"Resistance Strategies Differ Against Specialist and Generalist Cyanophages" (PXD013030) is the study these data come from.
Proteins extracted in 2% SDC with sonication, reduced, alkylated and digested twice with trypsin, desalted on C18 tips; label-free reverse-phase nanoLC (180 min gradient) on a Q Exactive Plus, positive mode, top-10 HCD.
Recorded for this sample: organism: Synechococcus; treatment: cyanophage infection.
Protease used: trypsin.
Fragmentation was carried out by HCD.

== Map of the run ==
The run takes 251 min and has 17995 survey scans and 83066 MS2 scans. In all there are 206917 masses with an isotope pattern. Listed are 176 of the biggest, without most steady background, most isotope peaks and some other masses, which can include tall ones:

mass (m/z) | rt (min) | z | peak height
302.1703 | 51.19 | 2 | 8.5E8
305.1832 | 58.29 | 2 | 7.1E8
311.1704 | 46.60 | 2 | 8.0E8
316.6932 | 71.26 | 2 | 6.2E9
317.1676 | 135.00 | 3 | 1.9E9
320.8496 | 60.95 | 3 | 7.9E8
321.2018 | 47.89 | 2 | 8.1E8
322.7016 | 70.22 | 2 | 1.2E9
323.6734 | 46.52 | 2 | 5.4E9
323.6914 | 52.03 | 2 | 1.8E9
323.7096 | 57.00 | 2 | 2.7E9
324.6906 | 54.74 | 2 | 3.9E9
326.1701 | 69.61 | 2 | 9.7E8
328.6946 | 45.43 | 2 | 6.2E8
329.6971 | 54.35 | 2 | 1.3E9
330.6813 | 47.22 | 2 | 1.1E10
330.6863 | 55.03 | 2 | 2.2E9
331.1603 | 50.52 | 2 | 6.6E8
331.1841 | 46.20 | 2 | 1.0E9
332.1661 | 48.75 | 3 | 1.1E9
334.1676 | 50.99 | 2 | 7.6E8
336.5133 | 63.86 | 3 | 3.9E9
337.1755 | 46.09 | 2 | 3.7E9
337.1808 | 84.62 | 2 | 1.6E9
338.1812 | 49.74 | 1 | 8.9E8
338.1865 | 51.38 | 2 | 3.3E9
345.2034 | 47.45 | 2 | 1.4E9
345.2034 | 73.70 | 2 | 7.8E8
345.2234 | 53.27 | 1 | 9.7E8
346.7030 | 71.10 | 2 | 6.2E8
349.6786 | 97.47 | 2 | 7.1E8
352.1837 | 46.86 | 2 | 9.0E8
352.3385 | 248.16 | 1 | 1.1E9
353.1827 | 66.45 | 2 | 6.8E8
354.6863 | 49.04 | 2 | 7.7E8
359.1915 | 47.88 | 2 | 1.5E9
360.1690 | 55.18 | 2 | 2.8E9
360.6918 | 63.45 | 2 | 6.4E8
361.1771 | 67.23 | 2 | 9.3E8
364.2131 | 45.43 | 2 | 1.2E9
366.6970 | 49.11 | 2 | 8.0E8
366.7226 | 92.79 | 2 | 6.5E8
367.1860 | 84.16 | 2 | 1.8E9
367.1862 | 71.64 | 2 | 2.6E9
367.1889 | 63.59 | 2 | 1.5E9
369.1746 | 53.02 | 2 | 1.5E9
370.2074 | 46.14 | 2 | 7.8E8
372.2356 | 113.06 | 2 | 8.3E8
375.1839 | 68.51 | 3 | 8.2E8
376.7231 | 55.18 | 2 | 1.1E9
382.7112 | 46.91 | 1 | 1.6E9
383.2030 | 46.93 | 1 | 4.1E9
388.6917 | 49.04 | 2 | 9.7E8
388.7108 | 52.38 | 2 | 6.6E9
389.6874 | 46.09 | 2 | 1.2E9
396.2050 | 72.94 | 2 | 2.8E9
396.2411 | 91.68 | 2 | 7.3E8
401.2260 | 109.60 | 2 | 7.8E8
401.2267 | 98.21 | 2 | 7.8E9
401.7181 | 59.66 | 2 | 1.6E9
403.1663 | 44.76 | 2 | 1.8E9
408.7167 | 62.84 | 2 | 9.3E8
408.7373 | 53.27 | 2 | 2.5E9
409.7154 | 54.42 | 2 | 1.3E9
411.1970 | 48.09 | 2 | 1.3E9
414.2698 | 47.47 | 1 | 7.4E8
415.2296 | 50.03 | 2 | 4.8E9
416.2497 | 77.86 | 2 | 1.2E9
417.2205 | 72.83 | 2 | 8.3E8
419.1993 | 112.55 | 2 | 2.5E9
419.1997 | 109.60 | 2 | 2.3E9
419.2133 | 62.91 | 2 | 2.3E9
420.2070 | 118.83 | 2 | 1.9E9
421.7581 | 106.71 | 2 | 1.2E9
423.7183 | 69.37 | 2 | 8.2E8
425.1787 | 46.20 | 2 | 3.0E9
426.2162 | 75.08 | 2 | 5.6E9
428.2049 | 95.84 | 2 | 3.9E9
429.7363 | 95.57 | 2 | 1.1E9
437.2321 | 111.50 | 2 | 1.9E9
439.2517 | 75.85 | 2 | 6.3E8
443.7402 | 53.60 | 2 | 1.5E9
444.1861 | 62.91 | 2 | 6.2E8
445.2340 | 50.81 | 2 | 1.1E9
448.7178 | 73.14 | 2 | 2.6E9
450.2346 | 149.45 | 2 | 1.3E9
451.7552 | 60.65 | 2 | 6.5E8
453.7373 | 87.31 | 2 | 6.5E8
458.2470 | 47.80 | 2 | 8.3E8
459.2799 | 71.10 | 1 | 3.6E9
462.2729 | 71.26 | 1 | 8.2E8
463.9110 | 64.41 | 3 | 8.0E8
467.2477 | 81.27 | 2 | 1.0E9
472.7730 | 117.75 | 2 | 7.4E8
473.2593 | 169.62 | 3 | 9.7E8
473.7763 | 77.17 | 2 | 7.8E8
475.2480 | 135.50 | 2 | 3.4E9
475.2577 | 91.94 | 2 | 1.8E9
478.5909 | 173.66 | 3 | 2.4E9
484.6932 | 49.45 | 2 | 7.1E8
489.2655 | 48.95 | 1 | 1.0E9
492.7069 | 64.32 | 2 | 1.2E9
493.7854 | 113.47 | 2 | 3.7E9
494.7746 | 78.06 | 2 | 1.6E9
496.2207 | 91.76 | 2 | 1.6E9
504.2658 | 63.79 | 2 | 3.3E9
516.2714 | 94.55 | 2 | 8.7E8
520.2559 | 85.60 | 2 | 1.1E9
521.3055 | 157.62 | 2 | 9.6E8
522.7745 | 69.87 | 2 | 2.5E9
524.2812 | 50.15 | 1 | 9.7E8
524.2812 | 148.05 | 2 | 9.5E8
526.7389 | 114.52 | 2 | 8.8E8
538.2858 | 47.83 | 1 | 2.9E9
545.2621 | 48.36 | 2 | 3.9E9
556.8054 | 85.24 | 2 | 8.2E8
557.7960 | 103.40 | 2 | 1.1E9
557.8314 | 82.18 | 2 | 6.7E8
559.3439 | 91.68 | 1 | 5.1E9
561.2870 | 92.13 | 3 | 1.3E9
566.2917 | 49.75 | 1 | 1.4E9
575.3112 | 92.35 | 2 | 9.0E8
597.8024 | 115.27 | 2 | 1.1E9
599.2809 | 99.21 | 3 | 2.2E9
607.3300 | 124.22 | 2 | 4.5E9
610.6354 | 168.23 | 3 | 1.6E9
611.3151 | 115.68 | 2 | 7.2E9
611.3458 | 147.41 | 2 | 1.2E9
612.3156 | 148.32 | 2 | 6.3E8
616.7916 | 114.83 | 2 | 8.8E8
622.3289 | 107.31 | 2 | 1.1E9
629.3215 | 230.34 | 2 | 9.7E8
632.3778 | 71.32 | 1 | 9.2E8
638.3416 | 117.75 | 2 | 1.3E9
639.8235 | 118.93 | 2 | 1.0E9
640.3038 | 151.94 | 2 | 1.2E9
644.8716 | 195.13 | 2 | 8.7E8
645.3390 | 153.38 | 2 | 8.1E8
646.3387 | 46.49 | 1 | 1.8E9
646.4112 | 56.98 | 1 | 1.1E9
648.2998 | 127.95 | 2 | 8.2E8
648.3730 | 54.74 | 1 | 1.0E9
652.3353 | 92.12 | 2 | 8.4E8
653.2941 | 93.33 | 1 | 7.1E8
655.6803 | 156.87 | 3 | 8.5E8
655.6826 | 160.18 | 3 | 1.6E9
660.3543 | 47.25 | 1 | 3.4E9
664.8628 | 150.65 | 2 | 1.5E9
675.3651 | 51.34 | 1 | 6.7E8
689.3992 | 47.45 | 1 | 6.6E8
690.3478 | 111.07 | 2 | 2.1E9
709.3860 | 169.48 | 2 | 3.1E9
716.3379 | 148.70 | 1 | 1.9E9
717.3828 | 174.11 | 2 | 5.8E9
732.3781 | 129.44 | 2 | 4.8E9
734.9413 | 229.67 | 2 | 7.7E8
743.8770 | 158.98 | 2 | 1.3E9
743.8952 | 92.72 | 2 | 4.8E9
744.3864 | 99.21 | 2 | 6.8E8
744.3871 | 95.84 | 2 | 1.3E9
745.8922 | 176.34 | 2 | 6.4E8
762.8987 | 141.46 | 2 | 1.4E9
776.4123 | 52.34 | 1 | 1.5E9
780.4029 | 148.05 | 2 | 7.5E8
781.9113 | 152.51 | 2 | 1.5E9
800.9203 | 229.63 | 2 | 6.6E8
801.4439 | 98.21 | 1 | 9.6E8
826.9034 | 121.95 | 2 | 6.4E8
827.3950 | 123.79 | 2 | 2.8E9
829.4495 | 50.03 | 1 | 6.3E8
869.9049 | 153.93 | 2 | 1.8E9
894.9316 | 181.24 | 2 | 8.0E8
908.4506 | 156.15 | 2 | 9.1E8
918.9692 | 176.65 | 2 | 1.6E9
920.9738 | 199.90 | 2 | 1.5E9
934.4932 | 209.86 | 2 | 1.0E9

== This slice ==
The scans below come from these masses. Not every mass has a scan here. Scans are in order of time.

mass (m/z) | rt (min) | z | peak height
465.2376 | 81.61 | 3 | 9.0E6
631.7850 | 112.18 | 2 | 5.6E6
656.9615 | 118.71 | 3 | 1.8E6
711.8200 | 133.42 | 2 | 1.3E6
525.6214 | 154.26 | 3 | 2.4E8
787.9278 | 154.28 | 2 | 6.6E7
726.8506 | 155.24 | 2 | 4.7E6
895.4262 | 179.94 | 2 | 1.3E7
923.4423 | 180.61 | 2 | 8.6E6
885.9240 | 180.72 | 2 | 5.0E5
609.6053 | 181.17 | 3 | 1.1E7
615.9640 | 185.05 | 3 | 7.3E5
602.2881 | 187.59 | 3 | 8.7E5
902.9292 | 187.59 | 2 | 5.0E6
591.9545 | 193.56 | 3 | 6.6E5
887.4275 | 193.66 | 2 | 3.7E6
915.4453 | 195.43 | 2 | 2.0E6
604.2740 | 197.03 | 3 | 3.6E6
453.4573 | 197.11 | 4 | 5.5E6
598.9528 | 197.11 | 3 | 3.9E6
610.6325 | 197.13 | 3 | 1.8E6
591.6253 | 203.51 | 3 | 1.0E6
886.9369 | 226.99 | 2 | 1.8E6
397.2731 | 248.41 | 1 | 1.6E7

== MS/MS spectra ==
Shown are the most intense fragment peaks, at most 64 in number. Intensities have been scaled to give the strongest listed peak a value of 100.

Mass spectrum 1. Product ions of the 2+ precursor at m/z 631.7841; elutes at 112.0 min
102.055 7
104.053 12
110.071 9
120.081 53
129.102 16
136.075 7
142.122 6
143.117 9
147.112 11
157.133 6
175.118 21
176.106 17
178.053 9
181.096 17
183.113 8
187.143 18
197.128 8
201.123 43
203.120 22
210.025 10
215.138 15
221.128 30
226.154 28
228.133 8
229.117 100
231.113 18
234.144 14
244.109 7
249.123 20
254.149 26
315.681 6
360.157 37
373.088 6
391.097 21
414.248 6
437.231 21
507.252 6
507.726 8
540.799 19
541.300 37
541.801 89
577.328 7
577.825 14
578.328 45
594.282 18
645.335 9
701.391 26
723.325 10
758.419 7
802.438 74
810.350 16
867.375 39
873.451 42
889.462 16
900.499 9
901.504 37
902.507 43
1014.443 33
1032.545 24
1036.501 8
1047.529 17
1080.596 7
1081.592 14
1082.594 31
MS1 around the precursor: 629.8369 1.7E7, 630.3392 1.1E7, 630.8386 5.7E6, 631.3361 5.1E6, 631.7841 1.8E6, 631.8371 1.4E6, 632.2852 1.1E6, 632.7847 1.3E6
Peaks accounted for: 175.12 [y1 +R], 507.25 [y5], 594.28 [y6 +S], 723.33 [y7 +E], 810.35 [y8 +S], 867.38 [y9 +G], 1014.44 [y10 +F], 507.73 [y10++], 249.12 [b2 +FT], 231.11 [b2-H2O], 221.13 [a2], 102.06 [immonium E], 120.08 [immonium F]
Rank 1: FTFGSESSTSGR (99%)

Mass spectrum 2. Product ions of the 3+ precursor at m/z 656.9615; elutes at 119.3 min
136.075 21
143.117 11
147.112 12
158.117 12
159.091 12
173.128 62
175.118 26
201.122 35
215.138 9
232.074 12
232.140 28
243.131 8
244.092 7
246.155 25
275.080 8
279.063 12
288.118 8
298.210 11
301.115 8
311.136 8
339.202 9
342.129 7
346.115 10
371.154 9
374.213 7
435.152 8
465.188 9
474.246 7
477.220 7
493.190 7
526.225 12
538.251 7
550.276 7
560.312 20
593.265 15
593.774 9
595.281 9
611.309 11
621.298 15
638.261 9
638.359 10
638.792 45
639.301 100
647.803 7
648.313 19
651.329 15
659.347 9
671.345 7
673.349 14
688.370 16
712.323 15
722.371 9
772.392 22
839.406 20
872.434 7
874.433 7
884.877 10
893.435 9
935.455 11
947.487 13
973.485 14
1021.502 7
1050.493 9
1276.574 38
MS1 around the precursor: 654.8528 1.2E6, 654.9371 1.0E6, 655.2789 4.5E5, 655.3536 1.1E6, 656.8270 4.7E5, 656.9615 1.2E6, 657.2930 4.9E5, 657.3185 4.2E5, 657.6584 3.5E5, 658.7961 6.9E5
Peaks accounted for: 175.12 [y1 +R], 246.16 [y2 +A], 772.39 [y6], 935.46 [y7 +Y], 1276.57 [y10 +PED], 638.79 [y10++], 712.32 [y11++ +F], 884.88 [y14++ +AC(cam)N], 201.12 [b2 +TV], 173.13 [a2], 342.13 [int PED], 346.12 [int AC(cam)N], 136.08 [immonium Y]
Rank 1: TVAC(cam)NFPEDYPK(cam)EDAR (50%) / TVAC(cam)NFPEDYPKE(cam)DAR (15%) / TVAC(cam)NFPEDYPKED(cam)AR (10%) / something unlisted (25%)
The doubt is over which residue is modified.

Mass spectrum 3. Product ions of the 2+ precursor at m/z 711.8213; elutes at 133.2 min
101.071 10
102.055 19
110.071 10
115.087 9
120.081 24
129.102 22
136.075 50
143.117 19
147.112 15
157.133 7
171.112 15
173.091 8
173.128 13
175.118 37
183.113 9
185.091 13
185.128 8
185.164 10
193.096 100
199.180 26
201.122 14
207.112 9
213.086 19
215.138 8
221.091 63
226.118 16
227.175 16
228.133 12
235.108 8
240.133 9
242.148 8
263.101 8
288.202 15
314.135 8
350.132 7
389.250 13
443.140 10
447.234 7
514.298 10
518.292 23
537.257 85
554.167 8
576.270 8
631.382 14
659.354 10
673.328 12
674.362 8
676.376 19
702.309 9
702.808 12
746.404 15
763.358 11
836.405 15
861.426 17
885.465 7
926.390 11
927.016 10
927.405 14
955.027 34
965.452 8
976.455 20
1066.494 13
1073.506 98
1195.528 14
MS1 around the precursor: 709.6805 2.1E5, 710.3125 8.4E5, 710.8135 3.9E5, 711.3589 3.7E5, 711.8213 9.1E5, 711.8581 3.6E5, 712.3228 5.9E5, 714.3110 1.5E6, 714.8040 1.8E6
Peaks accounted for: 175.12 [y1 +R], 288.20 [y2 +I], 389.25 [y3 +T], 518.29 [y4 +E], 746.40 [y6 +DI], 861.43 [y7 +D], 976.46 [y8 +D], 1073.51 [y9 +P], 537.26 [y9++], 221.09 [b2 +GY], 350.13 [b3 +E], 193.10 [a2], 185.09 [int PD-CO], 213.09 [int PD], 215.14 [int TI], 443.14 [int PDDD], 102.06 [immonium E], 136.08 [immonium Y]
Rank 1: GYEPDDDIETIR (99%)

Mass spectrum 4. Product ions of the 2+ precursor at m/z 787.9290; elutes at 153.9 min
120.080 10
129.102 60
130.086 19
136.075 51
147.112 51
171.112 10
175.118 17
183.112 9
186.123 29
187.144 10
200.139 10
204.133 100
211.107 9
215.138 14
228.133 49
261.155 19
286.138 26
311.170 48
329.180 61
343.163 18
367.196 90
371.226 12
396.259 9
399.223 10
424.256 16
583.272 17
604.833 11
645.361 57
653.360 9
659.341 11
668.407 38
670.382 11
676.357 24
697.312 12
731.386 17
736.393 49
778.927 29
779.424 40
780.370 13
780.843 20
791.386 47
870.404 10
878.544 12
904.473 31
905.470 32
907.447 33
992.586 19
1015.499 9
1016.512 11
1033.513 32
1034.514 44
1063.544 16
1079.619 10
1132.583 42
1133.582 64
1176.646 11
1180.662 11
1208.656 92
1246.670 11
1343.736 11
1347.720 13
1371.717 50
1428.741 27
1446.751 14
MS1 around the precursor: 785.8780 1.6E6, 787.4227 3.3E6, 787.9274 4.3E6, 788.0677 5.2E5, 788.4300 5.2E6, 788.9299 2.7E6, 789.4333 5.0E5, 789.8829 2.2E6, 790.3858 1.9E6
Peaks accounted for: 147.11 [y1 +K], 204.13 [y2 +G], 367.20 [y3 +Y], 583.27 [y5 +SE], 697.31 [y6 +N], 907.45 [y8 +PL], 1063.54 [y9 +R], 1176.65 [y10 +L], 645.36 [y11++ +L], 731.39 [y13++ +GD], 171.11 [b2 +LG], 286.14 [b3 +D], 399.22 [b4 +L], 668.41 [b6 +LR], 878.54 [b8 +PL], 992.59 [b9 +N], 1079.62 [b10 +S], 1208.66 [b11 +E], 604.83 [b11++], 1371.72 [b12 +Y], 1428.74 [b13 +G], 129.10 [y1-H2O], 130.09 [y1-NH3], 186.12 [y2-H2O], 371.23 [a4], 1180.66 [a11], 778.93 [precursor-H2O++], 200.14 [int LN-CO], 228.13 [int LN], 136.08 [immonium Y], 779.42 [precursor-H2O++ isotope]
Rank 1: LGDLLRPLNSEYGK (50%) / LGDILRPLNSEYGK (50%)
Leucine and isoleucine cannot be told apart here.

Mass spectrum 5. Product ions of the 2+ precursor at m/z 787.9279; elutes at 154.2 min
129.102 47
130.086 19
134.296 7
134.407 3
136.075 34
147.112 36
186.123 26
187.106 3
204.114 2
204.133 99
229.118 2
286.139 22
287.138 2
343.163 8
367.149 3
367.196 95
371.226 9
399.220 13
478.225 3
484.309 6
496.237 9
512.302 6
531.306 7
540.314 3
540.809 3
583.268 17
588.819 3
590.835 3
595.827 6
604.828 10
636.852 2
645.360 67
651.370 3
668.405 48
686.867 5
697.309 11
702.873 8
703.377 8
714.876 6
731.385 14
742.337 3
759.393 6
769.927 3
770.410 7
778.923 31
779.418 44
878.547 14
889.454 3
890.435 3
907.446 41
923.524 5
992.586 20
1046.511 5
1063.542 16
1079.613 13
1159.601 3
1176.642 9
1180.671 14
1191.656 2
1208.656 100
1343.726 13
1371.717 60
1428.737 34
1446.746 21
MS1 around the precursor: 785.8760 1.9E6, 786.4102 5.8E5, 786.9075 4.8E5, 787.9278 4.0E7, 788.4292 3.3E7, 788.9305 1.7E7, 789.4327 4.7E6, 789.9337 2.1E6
Peaks accounted for: 147.11 [y1 +K], 204.13 [y2 +G], 367.20 [y3 +Y], 496.24 [y4 +E], 583.27 [y5 +S], 697.31 [y6 +N], 907.45 [y8 +PL], 1063.54 [y9 +R], 588.82 [y10++ +L], 645.36 [y11++ +L], 702.87 [y12++ +D], 731.39 [y13++ +G], 286.14 [b3 +LGD], 399.22 [b4 +L], 512.30 [b5 +L], 668.41 [b6 +R], 878.55 [b8 +PL], 992.59 [b9 +N], 1079.61 [b10 +S], 540.31 [b10++], 1208.66 [b11 +E], 604.83 [b11++], 1371.72 [b12 +Y], 1428.74 [b13 +G], 714.88 [b13++], 129.10 [y1-H2O], 130.09 [y1-NH3], 186.12 [y2-H2O], 187.11 [y2-NH3], 478.23 [y4-H2O], 1046.51 [y9-NH3], 1159.60 [y10-NH3], 636.85 [y11-NH3++], 531.31 [b10-H2O++], 595.83 [b11-H2O++], 371.23 [a4], 484.31 [a5], 1343.73 [a12], 778.92 [precursor-H2O++], 779.42 [precursor-NH3++], 229.12 [int DL], 136.08 [immonium Y], 703.38 [y12++ isotope]
Rank 1: LGDLLRPLNSEYGK (50%) / LGDILRPLNSEYGK (50%)
Leucine and isoleucine cannot be told apart here.

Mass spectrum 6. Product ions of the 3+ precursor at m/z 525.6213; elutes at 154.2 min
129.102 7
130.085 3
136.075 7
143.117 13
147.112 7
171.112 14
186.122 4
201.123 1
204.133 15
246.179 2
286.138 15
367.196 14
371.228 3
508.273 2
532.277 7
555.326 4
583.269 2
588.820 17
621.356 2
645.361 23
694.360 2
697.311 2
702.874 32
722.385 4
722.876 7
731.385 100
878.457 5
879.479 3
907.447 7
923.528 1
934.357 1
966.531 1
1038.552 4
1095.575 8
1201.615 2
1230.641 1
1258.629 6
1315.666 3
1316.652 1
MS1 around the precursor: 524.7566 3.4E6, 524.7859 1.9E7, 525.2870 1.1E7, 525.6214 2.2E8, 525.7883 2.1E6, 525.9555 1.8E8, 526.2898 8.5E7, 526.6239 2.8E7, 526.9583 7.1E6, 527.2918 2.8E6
Peaks accounted for: 147.11 [y1 +K], 204.13 [y2 +G], 367.20 [y3 +Y], 583.27 [y5 +SE], 697.31 [y6 +N], 907.45 [y8 +PL], 532.28 [y9++ +R], 588.82 [y10++ +L], 645.36 [y11++ +L], 702.87 [y12++ +D], 731.39 [y13++ +G], 171.11 [b2 +LG], 286.14 [b3 +D], 129.10 [y1-H2O], 130.09 [y1-NH3], 186.12 [y2-H2O], 694.36 [y12-NH3++], 722.39 [y13-H2O++], 722.88 [y13-NH3++], 143.12 [a2], 136.08 [immonium Y]
Rank 1: LGDLLRPLNSEYGK (50%) / LGDILRPLNSEYGK (50%)
Leucine and isoleucine cannot be told apart here.

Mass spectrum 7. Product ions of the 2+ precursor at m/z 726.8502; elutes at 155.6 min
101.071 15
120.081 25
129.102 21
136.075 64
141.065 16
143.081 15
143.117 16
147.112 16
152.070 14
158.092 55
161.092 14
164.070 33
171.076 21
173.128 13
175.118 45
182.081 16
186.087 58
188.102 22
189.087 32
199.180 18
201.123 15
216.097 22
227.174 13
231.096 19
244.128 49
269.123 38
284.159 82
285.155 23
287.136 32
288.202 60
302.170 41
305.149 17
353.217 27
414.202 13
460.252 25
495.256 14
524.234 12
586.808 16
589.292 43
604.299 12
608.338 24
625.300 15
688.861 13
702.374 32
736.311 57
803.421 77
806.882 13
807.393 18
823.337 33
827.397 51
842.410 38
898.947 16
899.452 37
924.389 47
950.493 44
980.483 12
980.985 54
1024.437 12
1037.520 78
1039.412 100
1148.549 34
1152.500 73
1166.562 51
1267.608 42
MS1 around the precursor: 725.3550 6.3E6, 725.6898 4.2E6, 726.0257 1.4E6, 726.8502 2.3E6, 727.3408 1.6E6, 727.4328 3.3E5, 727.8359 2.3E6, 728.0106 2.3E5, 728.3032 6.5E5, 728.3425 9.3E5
Peaks accounted for: 175.12 [y1 +R], 288.20 [y2 +L], 460.25 [y4 +GD], 589.29 [y5 +E], 702.37 [y6 +I], 803.42 [y7 +T], 950.49 [y8 +F], 1037.52 [y9 +S], 1166.56 [y10 +E], 1267.61 [y11 +T], 186.09 [b2 +NA], 287.14 [b3 +T], 1148.55 [y10-H2O], 625.30 [y11-H2O++], 269.12 [b3-H2O], 158.09 [a2], 120.08 [immonium F]
Rank 1: NATESFTIEGDLR (99%)

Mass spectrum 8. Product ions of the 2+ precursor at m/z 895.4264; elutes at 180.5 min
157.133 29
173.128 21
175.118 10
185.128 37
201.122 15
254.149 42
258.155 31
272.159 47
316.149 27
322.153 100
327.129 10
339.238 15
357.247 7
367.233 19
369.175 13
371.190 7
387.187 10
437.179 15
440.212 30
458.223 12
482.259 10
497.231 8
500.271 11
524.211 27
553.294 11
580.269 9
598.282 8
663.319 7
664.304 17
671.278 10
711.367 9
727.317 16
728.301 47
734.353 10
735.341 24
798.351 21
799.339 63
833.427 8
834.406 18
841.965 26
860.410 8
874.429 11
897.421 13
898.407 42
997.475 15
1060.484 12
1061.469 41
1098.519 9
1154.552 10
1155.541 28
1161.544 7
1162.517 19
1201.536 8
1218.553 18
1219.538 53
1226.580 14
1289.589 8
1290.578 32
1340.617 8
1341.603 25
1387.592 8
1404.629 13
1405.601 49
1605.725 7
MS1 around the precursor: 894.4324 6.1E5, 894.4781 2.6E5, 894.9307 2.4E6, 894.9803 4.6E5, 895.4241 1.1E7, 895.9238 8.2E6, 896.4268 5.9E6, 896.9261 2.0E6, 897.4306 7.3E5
Peaks accounted for: 175.12 [y1 +R], 322.15 [y2 +M(ox)], 437.18 [y3 +N(deam)], 524.21 [y4 +S], 671.28 [y5 +F], 728.30 [y6 +G], 799.34 [y7 +A], 898.41 [y8 +V], 1061.47 [y9 +Y], 1162.52 [y10 +T], 1219.54 [y11 +G], 1290.58 [y12 +A], 1405.60 [y13 +D], 1605.73 [y15 +SI], 185.13 [b2 +AL], 272.16 [b3 +S], 500.27 [b5 +ID], 258.16 [y2-CH4SO], 664.30 [y6-CH4SO], 735.34 [y7-CH4SO], 834.41 [y8-CH4SO], 997.48 [y9-CH4SO], 1098.52 [y10-CH4SO], 1155.54 [y11-CH4SO], 1201.54 [y11-H2O], 1226.58 [y12-CH4SO], 1341.60 [y13-CH4SO], 1387.59 [y13-H2O], 254.15 [b3-H2O], 367.23 [b4-H2O], 482.26 [b5-H2O], 553.29 [b6-H2O], 711.37 [b8-H2O], 874.43 [b9-H2O], 157.13 [a2], 173.13 [int LS-CO], 201.12 [int LS], 316.15 [int SID], 387.19 [int SIDA]
Rank 1: ALSIDAGTYVAGFSN(deam)M(ox)R (99%)

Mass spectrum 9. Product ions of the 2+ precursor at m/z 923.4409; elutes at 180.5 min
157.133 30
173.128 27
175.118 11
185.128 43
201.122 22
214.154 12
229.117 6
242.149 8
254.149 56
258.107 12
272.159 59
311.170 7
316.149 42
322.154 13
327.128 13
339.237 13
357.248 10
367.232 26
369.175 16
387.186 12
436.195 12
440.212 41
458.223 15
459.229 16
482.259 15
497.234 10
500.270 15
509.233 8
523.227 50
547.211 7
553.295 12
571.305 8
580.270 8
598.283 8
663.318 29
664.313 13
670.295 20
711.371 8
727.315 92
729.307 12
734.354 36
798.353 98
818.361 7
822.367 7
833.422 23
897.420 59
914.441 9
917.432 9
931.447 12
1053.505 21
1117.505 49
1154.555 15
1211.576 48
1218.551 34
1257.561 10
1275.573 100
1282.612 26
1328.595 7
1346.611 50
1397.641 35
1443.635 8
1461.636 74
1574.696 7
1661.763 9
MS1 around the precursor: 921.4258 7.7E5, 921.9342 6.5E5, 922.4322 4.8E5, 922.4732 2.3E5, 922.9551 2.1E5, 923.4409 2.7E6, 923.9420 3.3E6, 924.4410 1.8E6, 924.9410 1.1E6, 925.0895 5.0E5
Peaks accounted for: none made
Rank 1: unassigned

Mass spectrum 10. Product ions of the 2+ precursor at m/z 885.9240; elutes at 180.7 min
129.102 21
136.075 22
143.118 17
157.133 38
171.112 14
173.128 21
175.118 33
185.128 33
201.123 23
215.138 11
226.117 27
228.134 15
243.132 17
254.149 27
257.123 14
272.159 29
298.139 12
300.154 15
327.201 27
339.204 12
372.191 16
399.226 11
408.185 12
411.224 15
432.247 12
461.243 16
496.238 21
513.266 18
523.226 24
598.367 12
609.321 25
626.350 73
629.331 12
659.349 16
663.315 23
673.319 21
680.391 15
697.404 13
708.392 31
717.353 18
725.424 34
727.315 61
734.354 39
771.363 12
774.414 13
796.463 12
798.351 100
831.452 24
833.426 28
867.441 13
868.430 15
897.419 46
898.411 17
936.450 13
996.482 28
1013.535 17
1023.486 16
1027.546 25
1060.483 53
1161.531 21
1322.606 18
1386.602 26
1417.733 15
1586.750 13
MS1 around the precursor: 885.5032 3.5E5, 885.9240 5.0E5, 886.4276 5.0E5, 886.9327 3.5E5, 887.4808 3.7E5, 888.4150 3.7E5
Against scan 8, the neutral mass is about 19.00 Da lighter. Recurring here: that scan's b2, b3 and y1. Shifted by that mass: that scan's y13 to 1386.60.
Peaks accounted for: 175.12 [y1 +R], 523.23 [y4 +SNM(ox)], 727.32 [y6 +GF], 798.35 [y7 +A], 897.42 [y8 +V], 1060.48 [y9 +Y], 1161.53 [y10 +T], 1386.60 [y13 +D(-h2o)AG], 185.13 [b2 +AL], 272.16 [b3 +S], 663.32 [y6-CH4SO], 734.35 [y7-CH4SO], 833.43 [y8-CH4SO], 996.48 [y9-CH4SO], 1322.61 [y13-CH4SO], 254.15 [b3-H2O], 157.13 [a2], 228.13 [int VAG], 298.14 [int SID(-h2o)], 411.22 [int LSID(-h2o)], 136.08 [immonium Y]
Rank 1: ALSID(-h2o)AGTYVAGFSNM(ox)R (85%) / something unlisted (15%)

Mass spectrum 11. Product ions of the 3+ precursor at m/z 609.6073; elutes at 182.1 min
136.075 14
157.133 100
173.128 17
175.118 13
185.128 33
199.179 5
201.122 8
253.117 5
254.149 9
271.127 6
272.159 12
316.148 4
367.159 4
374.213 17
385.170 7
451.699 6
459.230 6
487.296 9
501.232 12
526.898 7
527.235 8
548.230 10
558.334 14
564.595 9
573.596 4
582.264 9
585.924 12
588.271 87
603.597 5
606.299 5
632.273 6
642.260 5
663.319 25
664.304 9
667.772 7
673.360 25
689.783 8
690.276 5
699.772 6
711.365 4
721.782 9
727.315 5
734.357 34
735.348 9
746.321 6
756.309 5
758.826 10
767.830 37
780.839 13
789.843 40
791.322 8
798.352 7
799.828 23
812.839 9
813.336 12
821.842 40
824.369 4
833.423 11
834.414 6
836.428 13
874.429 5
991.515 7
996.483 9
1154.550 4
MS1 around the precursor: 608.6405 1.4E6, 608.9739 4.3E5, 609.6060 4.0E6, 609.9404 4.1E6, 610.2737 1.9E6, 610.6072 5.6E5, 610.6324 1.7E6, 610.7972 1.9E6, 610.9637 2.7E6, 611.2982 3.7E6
Peaks accounted for: 175.12 [y1 +R], 727.32 [y6], 798.35 [y7 +A], 721.78 [y13++], 821.84 [y15++ +SI], 548.23 [y15+++], 585.92 [y16+++ +L], 185.13 [b2 +AL], 272.16 [b3 +S], 459.23 [y4-CH4SO], 606.30 [y5-CH4SO], 663.32 [y6-CH4SO], 734.36 [y7-CH4SO], 833.42 [y8-CH4SO], 996.48 [y9-CH4SO], 1154.55 [y11-CH4SO], 789.84 [y15-CH4SO++], 812.84 [y15-H2O++], 813.34 [y15-NH3++], 254.15 [b3-H2O], 157.13 [a2], 588.27 [precursor-CH4SO+++], 603.60 [precursor-H2O+++], 136.08 [immonium Y]
Rank 1: ALSIDAGTYVAGFSNM(ox)R plus a potassium ion in place of a proton (+37.956 Da), site not determined (40%) / something unlisted (60%)

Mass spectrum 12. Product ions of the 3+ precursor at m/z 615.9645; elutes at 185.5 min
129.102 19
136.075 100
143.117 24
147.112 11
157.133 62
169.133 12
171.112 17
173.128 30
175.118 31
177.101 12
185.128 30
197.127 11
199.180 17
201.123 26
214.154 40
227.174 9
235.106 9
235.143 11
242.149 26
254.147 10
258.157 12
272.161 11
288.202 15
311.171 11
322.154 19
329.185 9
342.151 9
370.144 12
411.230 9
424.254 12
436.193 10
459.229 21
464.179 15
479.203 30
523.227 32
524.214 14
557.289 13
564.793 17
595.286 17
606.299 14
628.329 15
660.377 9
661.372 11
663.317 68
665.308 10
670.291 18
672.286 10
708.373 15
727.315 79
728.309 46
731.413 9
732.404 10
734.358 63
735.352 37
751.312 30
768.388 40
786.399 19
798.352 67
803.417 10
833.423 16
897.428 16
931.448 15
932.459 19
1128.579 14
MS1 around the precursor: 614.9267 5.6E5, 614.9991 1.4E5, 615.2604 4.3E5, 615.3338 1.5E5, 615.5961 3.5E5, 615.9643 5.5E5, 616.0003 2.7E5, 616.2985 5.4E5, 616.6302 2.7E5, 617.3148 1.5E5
Compared with scan 8, the neutral mass is about 56.03 Da heavier. Recurring here: that scan's y1 and y2. Moved by the same mass: scan 8's y5 to 727.32 (y6 here).
Peaks accounted for: 175.12 [y1 +R], 322.15 [y2 +M(ox)], 436.19 [y3 +N], 523.23 [y4 +S], 670.29 [y5 +F], 727.32 [y6 +G], 798.35 [y7 +A], 897.43 [y8 +V], 242.15 [b2 +(cam)-AL], 329.19 [b3 +S], 557.29 [b5 +ID], 628.33 [b6 +A], 786.40 [b8 +GT], 258.16 [y2-CH4SO], 459.23 [y4-CH4SO], 606.30 [y5-CH4SO], 663.32 [y6-CH4SO], 734.36 [y7-CH4SO], 833.42 [y8-CH4SO], 311.17 [b3-H2O], 424.25 [b4-H2O], 768.39 [b8-H2O], 931.45 [b9-H2O], 214.15 [a2], 136.08 [immonium Y]
Rank 1: (cam)-ALSIDAGTYVAGFSNM(ox)R (65%) / something unlisted (35%)

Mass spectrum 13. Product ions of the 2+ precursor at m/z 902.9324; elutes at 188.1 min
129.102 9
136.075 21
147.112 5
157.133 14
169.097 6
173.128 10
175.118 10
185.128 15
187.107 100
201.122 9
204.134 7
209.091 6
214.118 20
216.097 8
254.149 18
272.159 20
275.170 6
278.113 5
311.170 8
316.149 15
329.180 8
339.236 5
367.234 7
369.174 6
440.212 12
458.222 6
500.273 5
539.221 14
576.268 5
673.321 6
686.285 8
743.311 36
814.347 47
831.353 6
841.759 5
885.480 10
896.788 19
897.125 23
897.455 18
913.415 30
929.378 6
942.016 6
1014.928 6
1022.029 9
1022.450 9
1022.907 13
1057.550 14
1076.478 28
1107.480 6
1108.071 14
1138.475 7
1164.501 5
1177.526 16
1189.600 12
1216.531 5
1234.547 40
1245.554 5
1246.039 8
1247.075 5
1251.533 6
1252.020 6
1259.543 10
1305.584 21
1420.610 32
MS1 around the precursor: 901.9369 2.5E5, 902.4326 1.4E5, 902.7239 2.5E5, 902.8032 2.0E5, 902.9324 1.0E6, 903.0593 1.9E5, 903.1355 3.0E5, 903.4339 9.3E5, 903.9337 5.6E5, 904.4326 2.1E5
Against scan 8, the neutral mass is about 15.01 Da heavier. Recurring here: scan 8's b2, b3, b5 and y1. Moved by the same mass: scan 8's y4 to 539.22, y5 to 686.29, y6 to 743.31, y7 to 814.35, y8 to 913.42.
Peaks accounted for: 175.12 [y1 +R], 539.22 [y4 +SNM(diox)], 686.29 [y5 +F], 743.31 [y6 +G], 814.35 [y7 +A], 913.42 [y8 +V], 1076.48 [y9 +Y], 1177.53 [y10 +T], 1234.55 [y11 +G], 1305.58 [y12 +A], 1420.61 [y13 +D], 185.13 [b2 +AL], 272.16 [b3 +S], 500.27 [b5 +ID], 1216.53 [y11-H2O], 254.15 [b3-H2O], 367.23 [b4-H2O], 157.13 [a2], 173.13 [int LS-CO], 201.12 [int LS], 316.15 [int SID], 136.08 [immonium Y]
Rank 1: ALSIDAGTYVAGFSNM(diox)R (85%) / something unlisted (15%)

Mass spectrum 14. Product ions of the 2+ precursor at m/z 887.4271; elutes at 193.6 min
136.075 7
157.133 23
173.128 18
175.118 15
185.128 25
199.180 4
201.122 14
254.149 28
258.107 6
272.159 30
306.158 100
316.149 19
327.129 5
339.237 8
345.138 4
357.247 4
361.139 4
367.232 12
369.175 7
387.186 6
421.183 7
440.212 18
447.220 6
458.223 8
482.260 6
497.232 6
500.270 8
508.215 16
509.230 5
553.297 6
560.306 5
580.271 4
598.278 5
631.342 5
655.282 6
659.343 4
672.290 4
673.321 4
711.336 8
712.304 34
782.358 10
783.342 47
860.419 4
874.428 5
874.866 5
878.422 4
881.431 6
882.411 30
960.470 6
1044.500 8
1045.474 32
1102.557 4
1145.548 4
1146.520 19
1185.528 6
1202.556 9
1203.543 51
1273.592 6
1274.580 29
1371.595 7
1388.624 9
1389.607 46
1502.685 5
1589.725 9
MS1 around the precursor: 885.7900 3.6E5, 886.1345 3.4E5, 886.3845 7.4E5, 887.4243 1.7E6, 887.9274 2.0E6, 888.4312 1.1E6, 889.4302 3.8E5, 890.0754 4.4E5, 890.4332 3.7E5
Against scan 8, the neutral mass is about 16.00 Da lighter. Shared peaks include that scan's b2, b3, b5 and y1. Moved by the same mass: that scan's y2 to 306.16, y3 to 421.18, y4 to 508.22, y5 to 655.28, y6 to 712.30.
Peaks accounted for: 175.12 [y1 +R], 306.16 [y2 +M], 421.18 [y3 +N(deam)], 508.22 [y4 +S], 655.28 [y5 +F], 712.30 [y6 +G], 783.34 [y7 +A], 882.41 [y8 +V], 1045.47 [y9 +Y], 1146.52 [y10 +T], 1203.54 [y11 +G], 1274.58 [y12 +A], 1389.61 [y13 +D], 1502.69 [y14 +I], 1589.73 [y15 +S], 185.13 [b2 +AL], 272.16 [b3 +S], 500.27 [b5 +ID], 1185.53 [y11-H2O], 1371.60 [y13-H2O], 254.15 [b3-H2O], 367.23 [b4-H2O], 482.26 [b5-H2O], 553.30 [b6-H2O], 874.43 [b9-H2O], 157.13 [a2], 878.42 [precursor-H2O++], 173.13 [int LS-CO], 201.12 [int LS], 316.15 [int SID], 345.14 [int DAGT], 387.19 [int SIDA], 136.08 [immonium Y]
Rank 1: ALSIDAGTYVAGFSN(deam)MR (99%)

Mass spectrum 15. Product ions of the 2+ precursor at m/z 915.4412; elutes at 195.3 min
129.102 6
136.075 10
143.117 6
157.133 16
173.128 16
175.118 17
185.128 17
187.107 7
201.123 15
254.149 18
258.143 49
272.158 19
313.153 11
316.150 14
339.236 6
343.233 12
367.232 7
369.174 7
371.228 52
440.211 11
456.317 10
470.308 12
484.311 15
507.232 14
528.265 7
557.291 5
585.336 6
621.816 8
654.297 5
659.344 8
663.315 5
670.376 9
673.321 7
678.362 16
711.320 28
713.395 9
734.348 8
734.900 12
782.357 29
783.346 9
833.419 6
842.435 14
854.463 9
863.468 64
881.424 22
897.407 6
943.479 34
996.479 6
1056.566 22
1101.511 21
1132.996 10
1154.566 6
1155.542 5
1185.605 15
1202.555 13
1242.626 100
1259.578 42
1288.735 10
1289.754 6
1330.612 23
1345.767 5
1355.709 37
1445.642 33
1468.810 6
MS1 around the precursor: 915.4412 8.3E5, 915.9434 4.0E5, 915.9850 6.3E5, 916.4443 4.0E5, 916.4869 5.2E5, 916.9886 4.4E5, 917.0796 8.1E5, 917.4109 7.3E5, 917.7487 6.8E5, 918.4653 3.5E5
Peaks accounted for: none made
Rank 1: unidentified

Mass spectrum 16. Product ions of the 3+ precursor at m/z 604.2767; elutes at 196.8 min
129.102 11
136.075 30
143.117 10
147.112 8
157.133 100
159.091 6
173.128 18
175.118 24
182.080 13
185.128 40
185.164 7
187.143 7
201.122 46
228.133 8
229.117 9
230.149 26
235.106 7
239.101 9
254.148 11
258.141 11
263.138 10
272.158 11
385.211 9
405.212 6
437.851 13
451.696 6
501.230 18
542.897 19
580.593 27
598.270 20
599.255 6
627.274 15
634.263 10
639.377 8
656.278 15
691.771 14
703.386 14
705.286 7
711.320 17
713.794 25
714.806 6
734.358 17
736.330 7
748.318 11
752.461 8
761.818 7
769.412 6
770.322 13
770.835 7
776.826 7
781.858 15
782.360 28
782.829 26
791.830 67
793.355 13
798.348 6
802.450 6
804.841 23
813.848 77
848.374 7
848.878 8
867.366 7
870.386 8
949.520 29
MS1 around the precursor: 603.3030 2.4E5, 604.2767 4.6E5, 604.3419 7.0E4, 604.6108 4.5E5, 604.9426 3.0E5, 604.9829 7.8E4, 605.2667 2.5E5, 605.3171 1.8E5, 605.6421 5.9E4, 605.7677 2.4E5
Peaks accounted for: 175.12 [y1 +R], 711.32 [y6], 782.36 [y7 +A], 713.79 [y13++], 813.85 [y15++ +SI], 542.90 [y15+++], 870.39 [y16++ +L], 580.59 [y16+++], 185.13 [b2 +AL], 272.16 [b3 +S], 761.82 [y14-NH3++], 804.84 [y15-H2O++], 254.15 [b3-H2O], 157.13 [a2], 598.27 [precursor-H2O+++], 173.13 [int LS-CO], 201.12 [int LS], 228.13 [int VAG], 235.11 [int FS], 263.14 [int YV], 136.08 [immonium Y]
Rank 1: ALSIDAGTYVAGFSNMR plus a potassium ion in place of a proton (+37.956 Da), site not determined (40%) / something unlisted (60%)

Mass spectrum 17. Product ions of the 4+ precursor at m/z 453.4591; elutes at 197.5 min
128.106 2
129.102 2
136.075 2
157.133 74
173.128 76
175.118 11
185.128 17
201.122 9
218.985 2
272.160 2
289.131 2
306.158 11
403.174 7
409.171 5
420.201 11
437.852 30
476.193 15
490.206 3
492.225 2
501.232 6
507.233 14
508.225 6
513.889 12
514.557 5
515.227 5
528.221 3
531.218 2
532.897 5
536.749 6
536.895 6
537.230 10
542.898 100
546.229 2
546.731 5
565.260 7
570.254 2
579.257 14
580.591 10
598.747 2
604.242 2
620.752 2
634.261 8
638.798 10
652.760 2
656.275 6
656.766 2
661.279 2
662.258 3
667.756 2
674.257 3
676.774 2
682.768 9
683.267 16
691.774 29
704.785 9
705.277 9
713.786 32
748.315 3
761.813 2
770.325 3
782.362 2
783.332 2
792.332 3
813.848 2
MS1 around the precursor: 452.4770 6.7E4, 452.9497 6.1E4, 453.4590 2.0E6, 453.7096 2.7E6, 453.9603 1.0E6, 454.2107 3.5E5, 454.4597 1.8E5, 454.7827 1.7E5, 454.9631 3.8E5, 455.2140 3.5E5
Peaks accounted for: none made
Rank 1: unassigned

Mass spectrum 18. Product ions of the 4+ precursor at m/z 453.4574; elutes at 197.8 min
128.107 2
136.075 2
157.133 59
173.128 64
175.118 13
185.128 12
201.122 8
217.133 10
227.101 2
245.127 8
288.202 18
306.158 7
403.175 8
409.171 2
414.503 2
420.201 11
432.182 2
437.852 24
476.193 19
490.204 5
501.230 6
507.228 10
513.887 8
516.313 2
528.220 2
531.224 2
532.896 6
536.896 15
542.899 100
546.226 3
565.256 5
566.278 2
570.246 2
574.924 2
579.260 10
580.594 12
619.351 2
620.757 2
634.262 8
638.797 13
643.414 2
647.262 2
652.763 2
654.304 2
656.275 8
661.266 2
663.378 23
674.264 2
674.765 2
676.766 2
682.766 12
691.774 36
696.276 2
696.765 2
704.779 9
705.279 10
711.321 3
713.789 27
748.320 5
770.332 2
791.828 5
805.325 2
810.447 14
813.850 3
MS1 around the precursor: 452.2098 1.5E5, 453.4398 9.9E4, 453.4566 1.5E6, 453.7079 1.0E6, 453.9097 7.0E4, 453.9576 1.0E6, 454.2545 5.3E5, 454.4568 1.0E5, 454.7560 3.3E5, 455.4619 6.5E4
Peaks accounted for: none made
Rank 1: unidentified

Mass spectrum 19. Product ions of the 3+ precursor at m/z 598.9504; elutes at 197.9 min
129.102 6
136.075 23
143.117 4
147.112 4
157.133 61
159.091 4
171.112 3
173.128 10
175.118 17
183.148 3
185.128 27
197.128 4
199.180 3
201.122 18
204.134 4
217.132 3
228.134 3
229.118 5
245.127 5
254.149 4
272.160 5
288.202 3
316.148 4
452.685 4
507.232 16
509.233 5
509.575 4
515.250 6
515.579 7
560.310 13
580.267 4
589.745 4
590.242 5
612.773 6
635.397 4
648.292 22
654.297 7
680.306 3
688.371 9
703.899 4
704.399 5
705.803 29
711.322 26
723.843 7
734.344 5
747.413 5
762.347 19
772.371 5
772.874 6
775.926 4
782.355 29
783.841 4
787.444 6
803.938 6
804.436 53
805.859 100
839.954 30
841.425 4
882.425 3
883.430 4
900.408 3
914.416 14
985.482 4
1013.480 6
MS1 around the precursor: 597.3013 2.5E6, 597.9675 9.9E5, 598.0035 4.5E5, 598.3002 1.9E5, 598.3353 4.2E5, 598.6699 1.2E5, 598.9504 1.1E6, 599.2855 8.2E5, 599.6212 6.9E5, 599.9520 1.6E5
Peaks accounted for: none made
Rank 1: not identified

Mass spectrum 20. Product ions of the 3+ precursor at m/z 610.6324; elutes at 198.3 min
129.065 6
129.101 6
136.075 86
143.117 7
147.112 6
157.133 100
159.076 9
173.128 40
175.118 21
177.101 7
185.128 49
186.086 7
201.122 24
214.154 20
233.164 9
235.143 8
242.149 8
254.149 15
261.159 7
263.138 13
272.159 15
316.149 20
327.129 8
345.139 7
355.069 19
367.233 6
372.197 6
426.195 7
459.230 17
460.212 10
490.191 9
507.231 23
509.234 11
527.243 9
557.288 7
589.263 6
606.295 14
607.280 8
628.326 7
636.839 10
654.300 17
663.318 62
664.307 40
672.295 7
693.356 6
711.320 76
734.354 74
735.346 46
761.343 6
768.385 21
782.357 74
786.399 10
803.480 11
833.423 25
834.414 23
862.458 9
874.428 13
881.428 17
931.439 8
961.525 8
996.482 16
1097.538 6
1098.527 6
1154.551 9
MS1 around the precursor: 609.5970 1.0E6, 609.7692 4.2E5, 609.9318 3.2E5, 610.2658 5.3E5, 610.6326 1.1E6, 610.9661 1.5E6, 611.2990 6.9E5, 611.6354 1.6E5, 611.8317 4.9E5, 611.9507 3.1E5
Relative to scan 13, the neutral mass is about 25.03 Da heavier. The peaks in common include that scan's b2, b3 and y1. Shifted by that mass: scan 13's y5 to 711.32 (y6 here).
Peaks accounted for: 175.12 [y1 +R], 507.23 [y4 +SNM], 654.30 [y5 +F], 711.32 [y6 +G], 782.36 [y7 +A], 881.43 [y8 +V], 185.13 [b2 +AL], 272.16 [b3 +S], 557.29 [b5 +ID(cam)], 628.33 [b6 +A], 786.40 [b8 +GT], 254.15 [b3-H2O], 367.23 [b4-H2O], 768.39 [b8-H2O], 931.44 [b9-H2O], 157.13 [a2], 129.07 [int AG], 159.08 [int GT], 173.13 [int LS-CO], 201.12 [int LS], 235.14 [int YV-CO], 263.14 [int YV], 136.08 [immonium Y]
Rank 1: ALSID(cam)AGTYVAGFSNMR (75%) / something unlisted (25%)

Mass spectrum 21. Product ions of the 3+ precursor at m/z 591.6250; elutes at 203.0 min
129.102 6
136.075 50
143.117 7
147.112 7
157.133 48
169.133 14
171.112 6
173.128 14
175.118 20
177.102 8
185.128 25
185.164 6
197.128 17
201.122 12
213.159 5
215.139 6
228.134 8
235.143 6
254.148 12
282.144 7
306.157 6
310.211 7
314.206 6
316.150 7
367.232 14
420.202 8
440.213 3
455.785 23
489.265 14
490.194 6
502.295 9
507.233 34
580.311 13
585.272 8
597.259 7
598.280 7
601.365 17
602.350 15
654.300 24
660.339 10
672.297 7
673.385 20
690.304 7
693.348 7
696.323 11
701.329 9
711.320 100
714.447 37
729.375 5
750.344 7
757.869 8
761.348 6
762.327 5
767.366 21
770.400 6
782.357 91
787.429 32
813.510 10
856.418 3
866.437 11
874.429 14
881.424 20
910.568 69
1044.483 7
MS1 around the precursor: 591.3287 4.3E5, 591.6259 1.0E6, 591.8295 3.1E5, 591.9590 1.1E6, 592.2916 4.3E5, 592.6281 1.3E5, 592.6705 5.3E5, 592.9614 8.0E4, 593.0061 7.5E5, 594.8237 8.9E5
Relative to scan 14, this peptide measures about 0.99 Da lighter. Recurring here: that scan's b2, y1 and y2. Moved by the same mass: scan 14's y3 to 420.20, y4 to 507.23, y5 to 654.30, y6 to 711.32, y7 to 782.36.
Peaks accounted for: 175.12 [y1 +R], 306.16 [y2 +M], 420.20 [y3 +N], 507.23 [y4 +S], 654.30 [y5 +F], 711.32 [y6 +G], 782.36 [y7 +A], 881.42 [y8 +V], 1044.48 [y9 +Y], 185.13 [b2 +AL], 729.38 [b8], 254.15 [b3-H2O], 367.23 [b4-H2O], 874.43 [b9-H2O], 157.13 [a2], 143.12 [int VA-CO], 171.11 [int VA], 173.13 [int LS-CO], 201.12 [int LS], 228.13 [int VAG], 314.21 [int LSI], 316.15 [int SID], 136.08 [immonium Y]
Rank 1: ALSIDAGTYVAGFSNMR (99%)

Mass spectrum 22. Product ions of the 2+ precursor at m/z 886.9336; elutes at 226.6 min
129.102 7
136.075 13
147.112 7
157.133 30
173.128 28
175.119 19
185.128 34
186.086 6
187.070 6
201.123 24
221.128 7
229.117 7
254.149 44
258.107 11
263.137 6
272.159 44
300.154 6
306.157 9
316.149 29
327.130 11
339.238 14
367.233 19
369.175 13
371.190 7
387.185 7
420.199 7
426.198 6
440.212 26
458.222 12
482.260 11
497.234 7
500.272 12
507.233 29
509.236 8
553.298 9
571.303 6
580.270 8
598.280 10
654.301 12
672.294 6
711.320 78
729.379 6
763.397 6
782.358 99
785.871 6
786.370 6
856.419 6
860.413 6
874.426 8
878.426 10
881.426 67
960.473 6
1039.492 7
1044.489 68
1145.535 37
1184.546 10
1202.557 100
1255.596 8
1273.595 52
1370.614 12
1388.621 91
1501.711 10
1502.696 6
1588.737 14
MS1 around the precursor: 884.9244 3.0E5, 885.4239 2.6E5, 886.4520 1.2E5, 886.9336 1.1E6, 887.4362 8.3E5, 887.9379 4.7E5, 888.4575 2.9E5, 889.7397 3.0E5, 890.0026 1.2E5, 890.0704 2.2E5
Same neutral mass as scan 21, in a different charge state, but 24 min later. Recurring here: that scan's y2, y3, y4, y5, y6, y7, y8 and y9.
Peaks accounted for: 175.12 [y1 +R], 306.16 [y2 +M], 420.20 [y3 +N], 507.23 [y4 +S], 654.30 [y5 +F], 711.32 [y6 +G], 782.36 [y7 +A], 881.43 [y8 +V], 1044.49 [y9 +Y], 1145.54 [y10 +T], 1202.56 [y11 +G], 1273.60 [y12 +A], 1388.62 [y13 +D], 1501.71 [y14 +I], 1588.74 [y15 +S], 185.13 [b2 +AL], 272.16 [b3 +S], 500.27 [b5 +ID], 571.30 [b6 +A], 729.38 [b8 +GT], 1184.55 [y11-H2O], 1370.61 [y13-H2O], 785.87 [y15-H2O++], 254.15 [b3-H2O], 367.23 [b4-H2O], 482.26 [b5-H2O], 553.30 [b6-H2O], 874.43 [b9-H2O], 157.13 [a2], 878.43 [precursor-NH3++], 173.13 [int LS-CO], 187.07 [int DA], 201.12 [int LS], 229.12 [int ID], 263.14 [int YV], 300.15 [int IDA], 316.15 [int SID], 387.19 [int SIDA], 136.08 [immonium Y], 786.37 [y15-H2O++ isotope]
Rank 1: ALSIDAGTYVAGFSNMR (99%)

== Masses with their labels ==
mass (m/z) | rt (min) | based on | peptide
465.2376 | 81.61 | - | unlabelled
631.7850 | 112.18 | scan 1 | FTFGSESSTSGR
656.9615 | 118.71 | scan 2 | TVAC(cam)NFPEDYPK(cam)EDAR (only a guess)
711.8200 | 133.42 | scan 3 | GYEPDDDIETIR
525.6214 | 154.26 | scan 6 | LGDLLRPLNSEYGK (I or L uncertain)
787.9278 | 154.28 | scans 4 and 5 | LGDLLRPLNSEYGK (I or L uncertain)
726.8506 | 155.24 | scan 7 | NATESFTIEGDLR
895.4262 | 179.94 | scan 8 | ALSIDAGTYVAGFSN(deam)M(ox)R
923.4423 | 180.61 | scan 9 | unlabelled
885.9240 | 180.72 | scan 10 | ALSID(-h2o)AGTYVAGFSNM(ox)R
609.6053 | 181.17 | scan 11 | ALSIDAGTYVAGFSNM(ox)R with a potassium ion in place of a proton (+37.956 Da) (unlocalised) (only a guess)
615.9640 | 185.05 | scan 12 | (cam)-ALSIDAGTYVAGFSNM(ox)R (uncertain)
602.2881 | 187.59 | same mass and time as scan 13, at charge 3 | ALSIDAGTYVAGFSNM(diox)R
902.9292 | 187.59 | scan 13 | ALSIDAGTYVAGFSNM(diox)R
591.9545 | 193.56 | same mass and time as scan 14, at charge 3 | ALSIDAGTYVAGFSN(deam)MR
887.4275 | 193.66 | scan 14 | ALSIDAGTYVAGFSN(deam)MR
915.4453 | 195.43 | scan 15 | unlabelled
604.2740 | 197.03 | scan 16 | ALSIDAGTYVAGFSNMR plus a potassium ion in place of a proton (+37.956 Da), site not determined (only a guess)
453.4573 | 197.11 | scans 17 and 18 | unlabelled
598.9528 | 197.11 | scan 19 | unlabelled
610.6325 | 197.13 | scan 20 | ALSID(cam)AGTYVAGFSNMR (uncertain)
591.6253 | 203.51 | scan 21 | ALSIDAGTYVAGFSNMR
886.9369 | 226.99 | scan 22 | ALSIDAGTYVAGFSNMR
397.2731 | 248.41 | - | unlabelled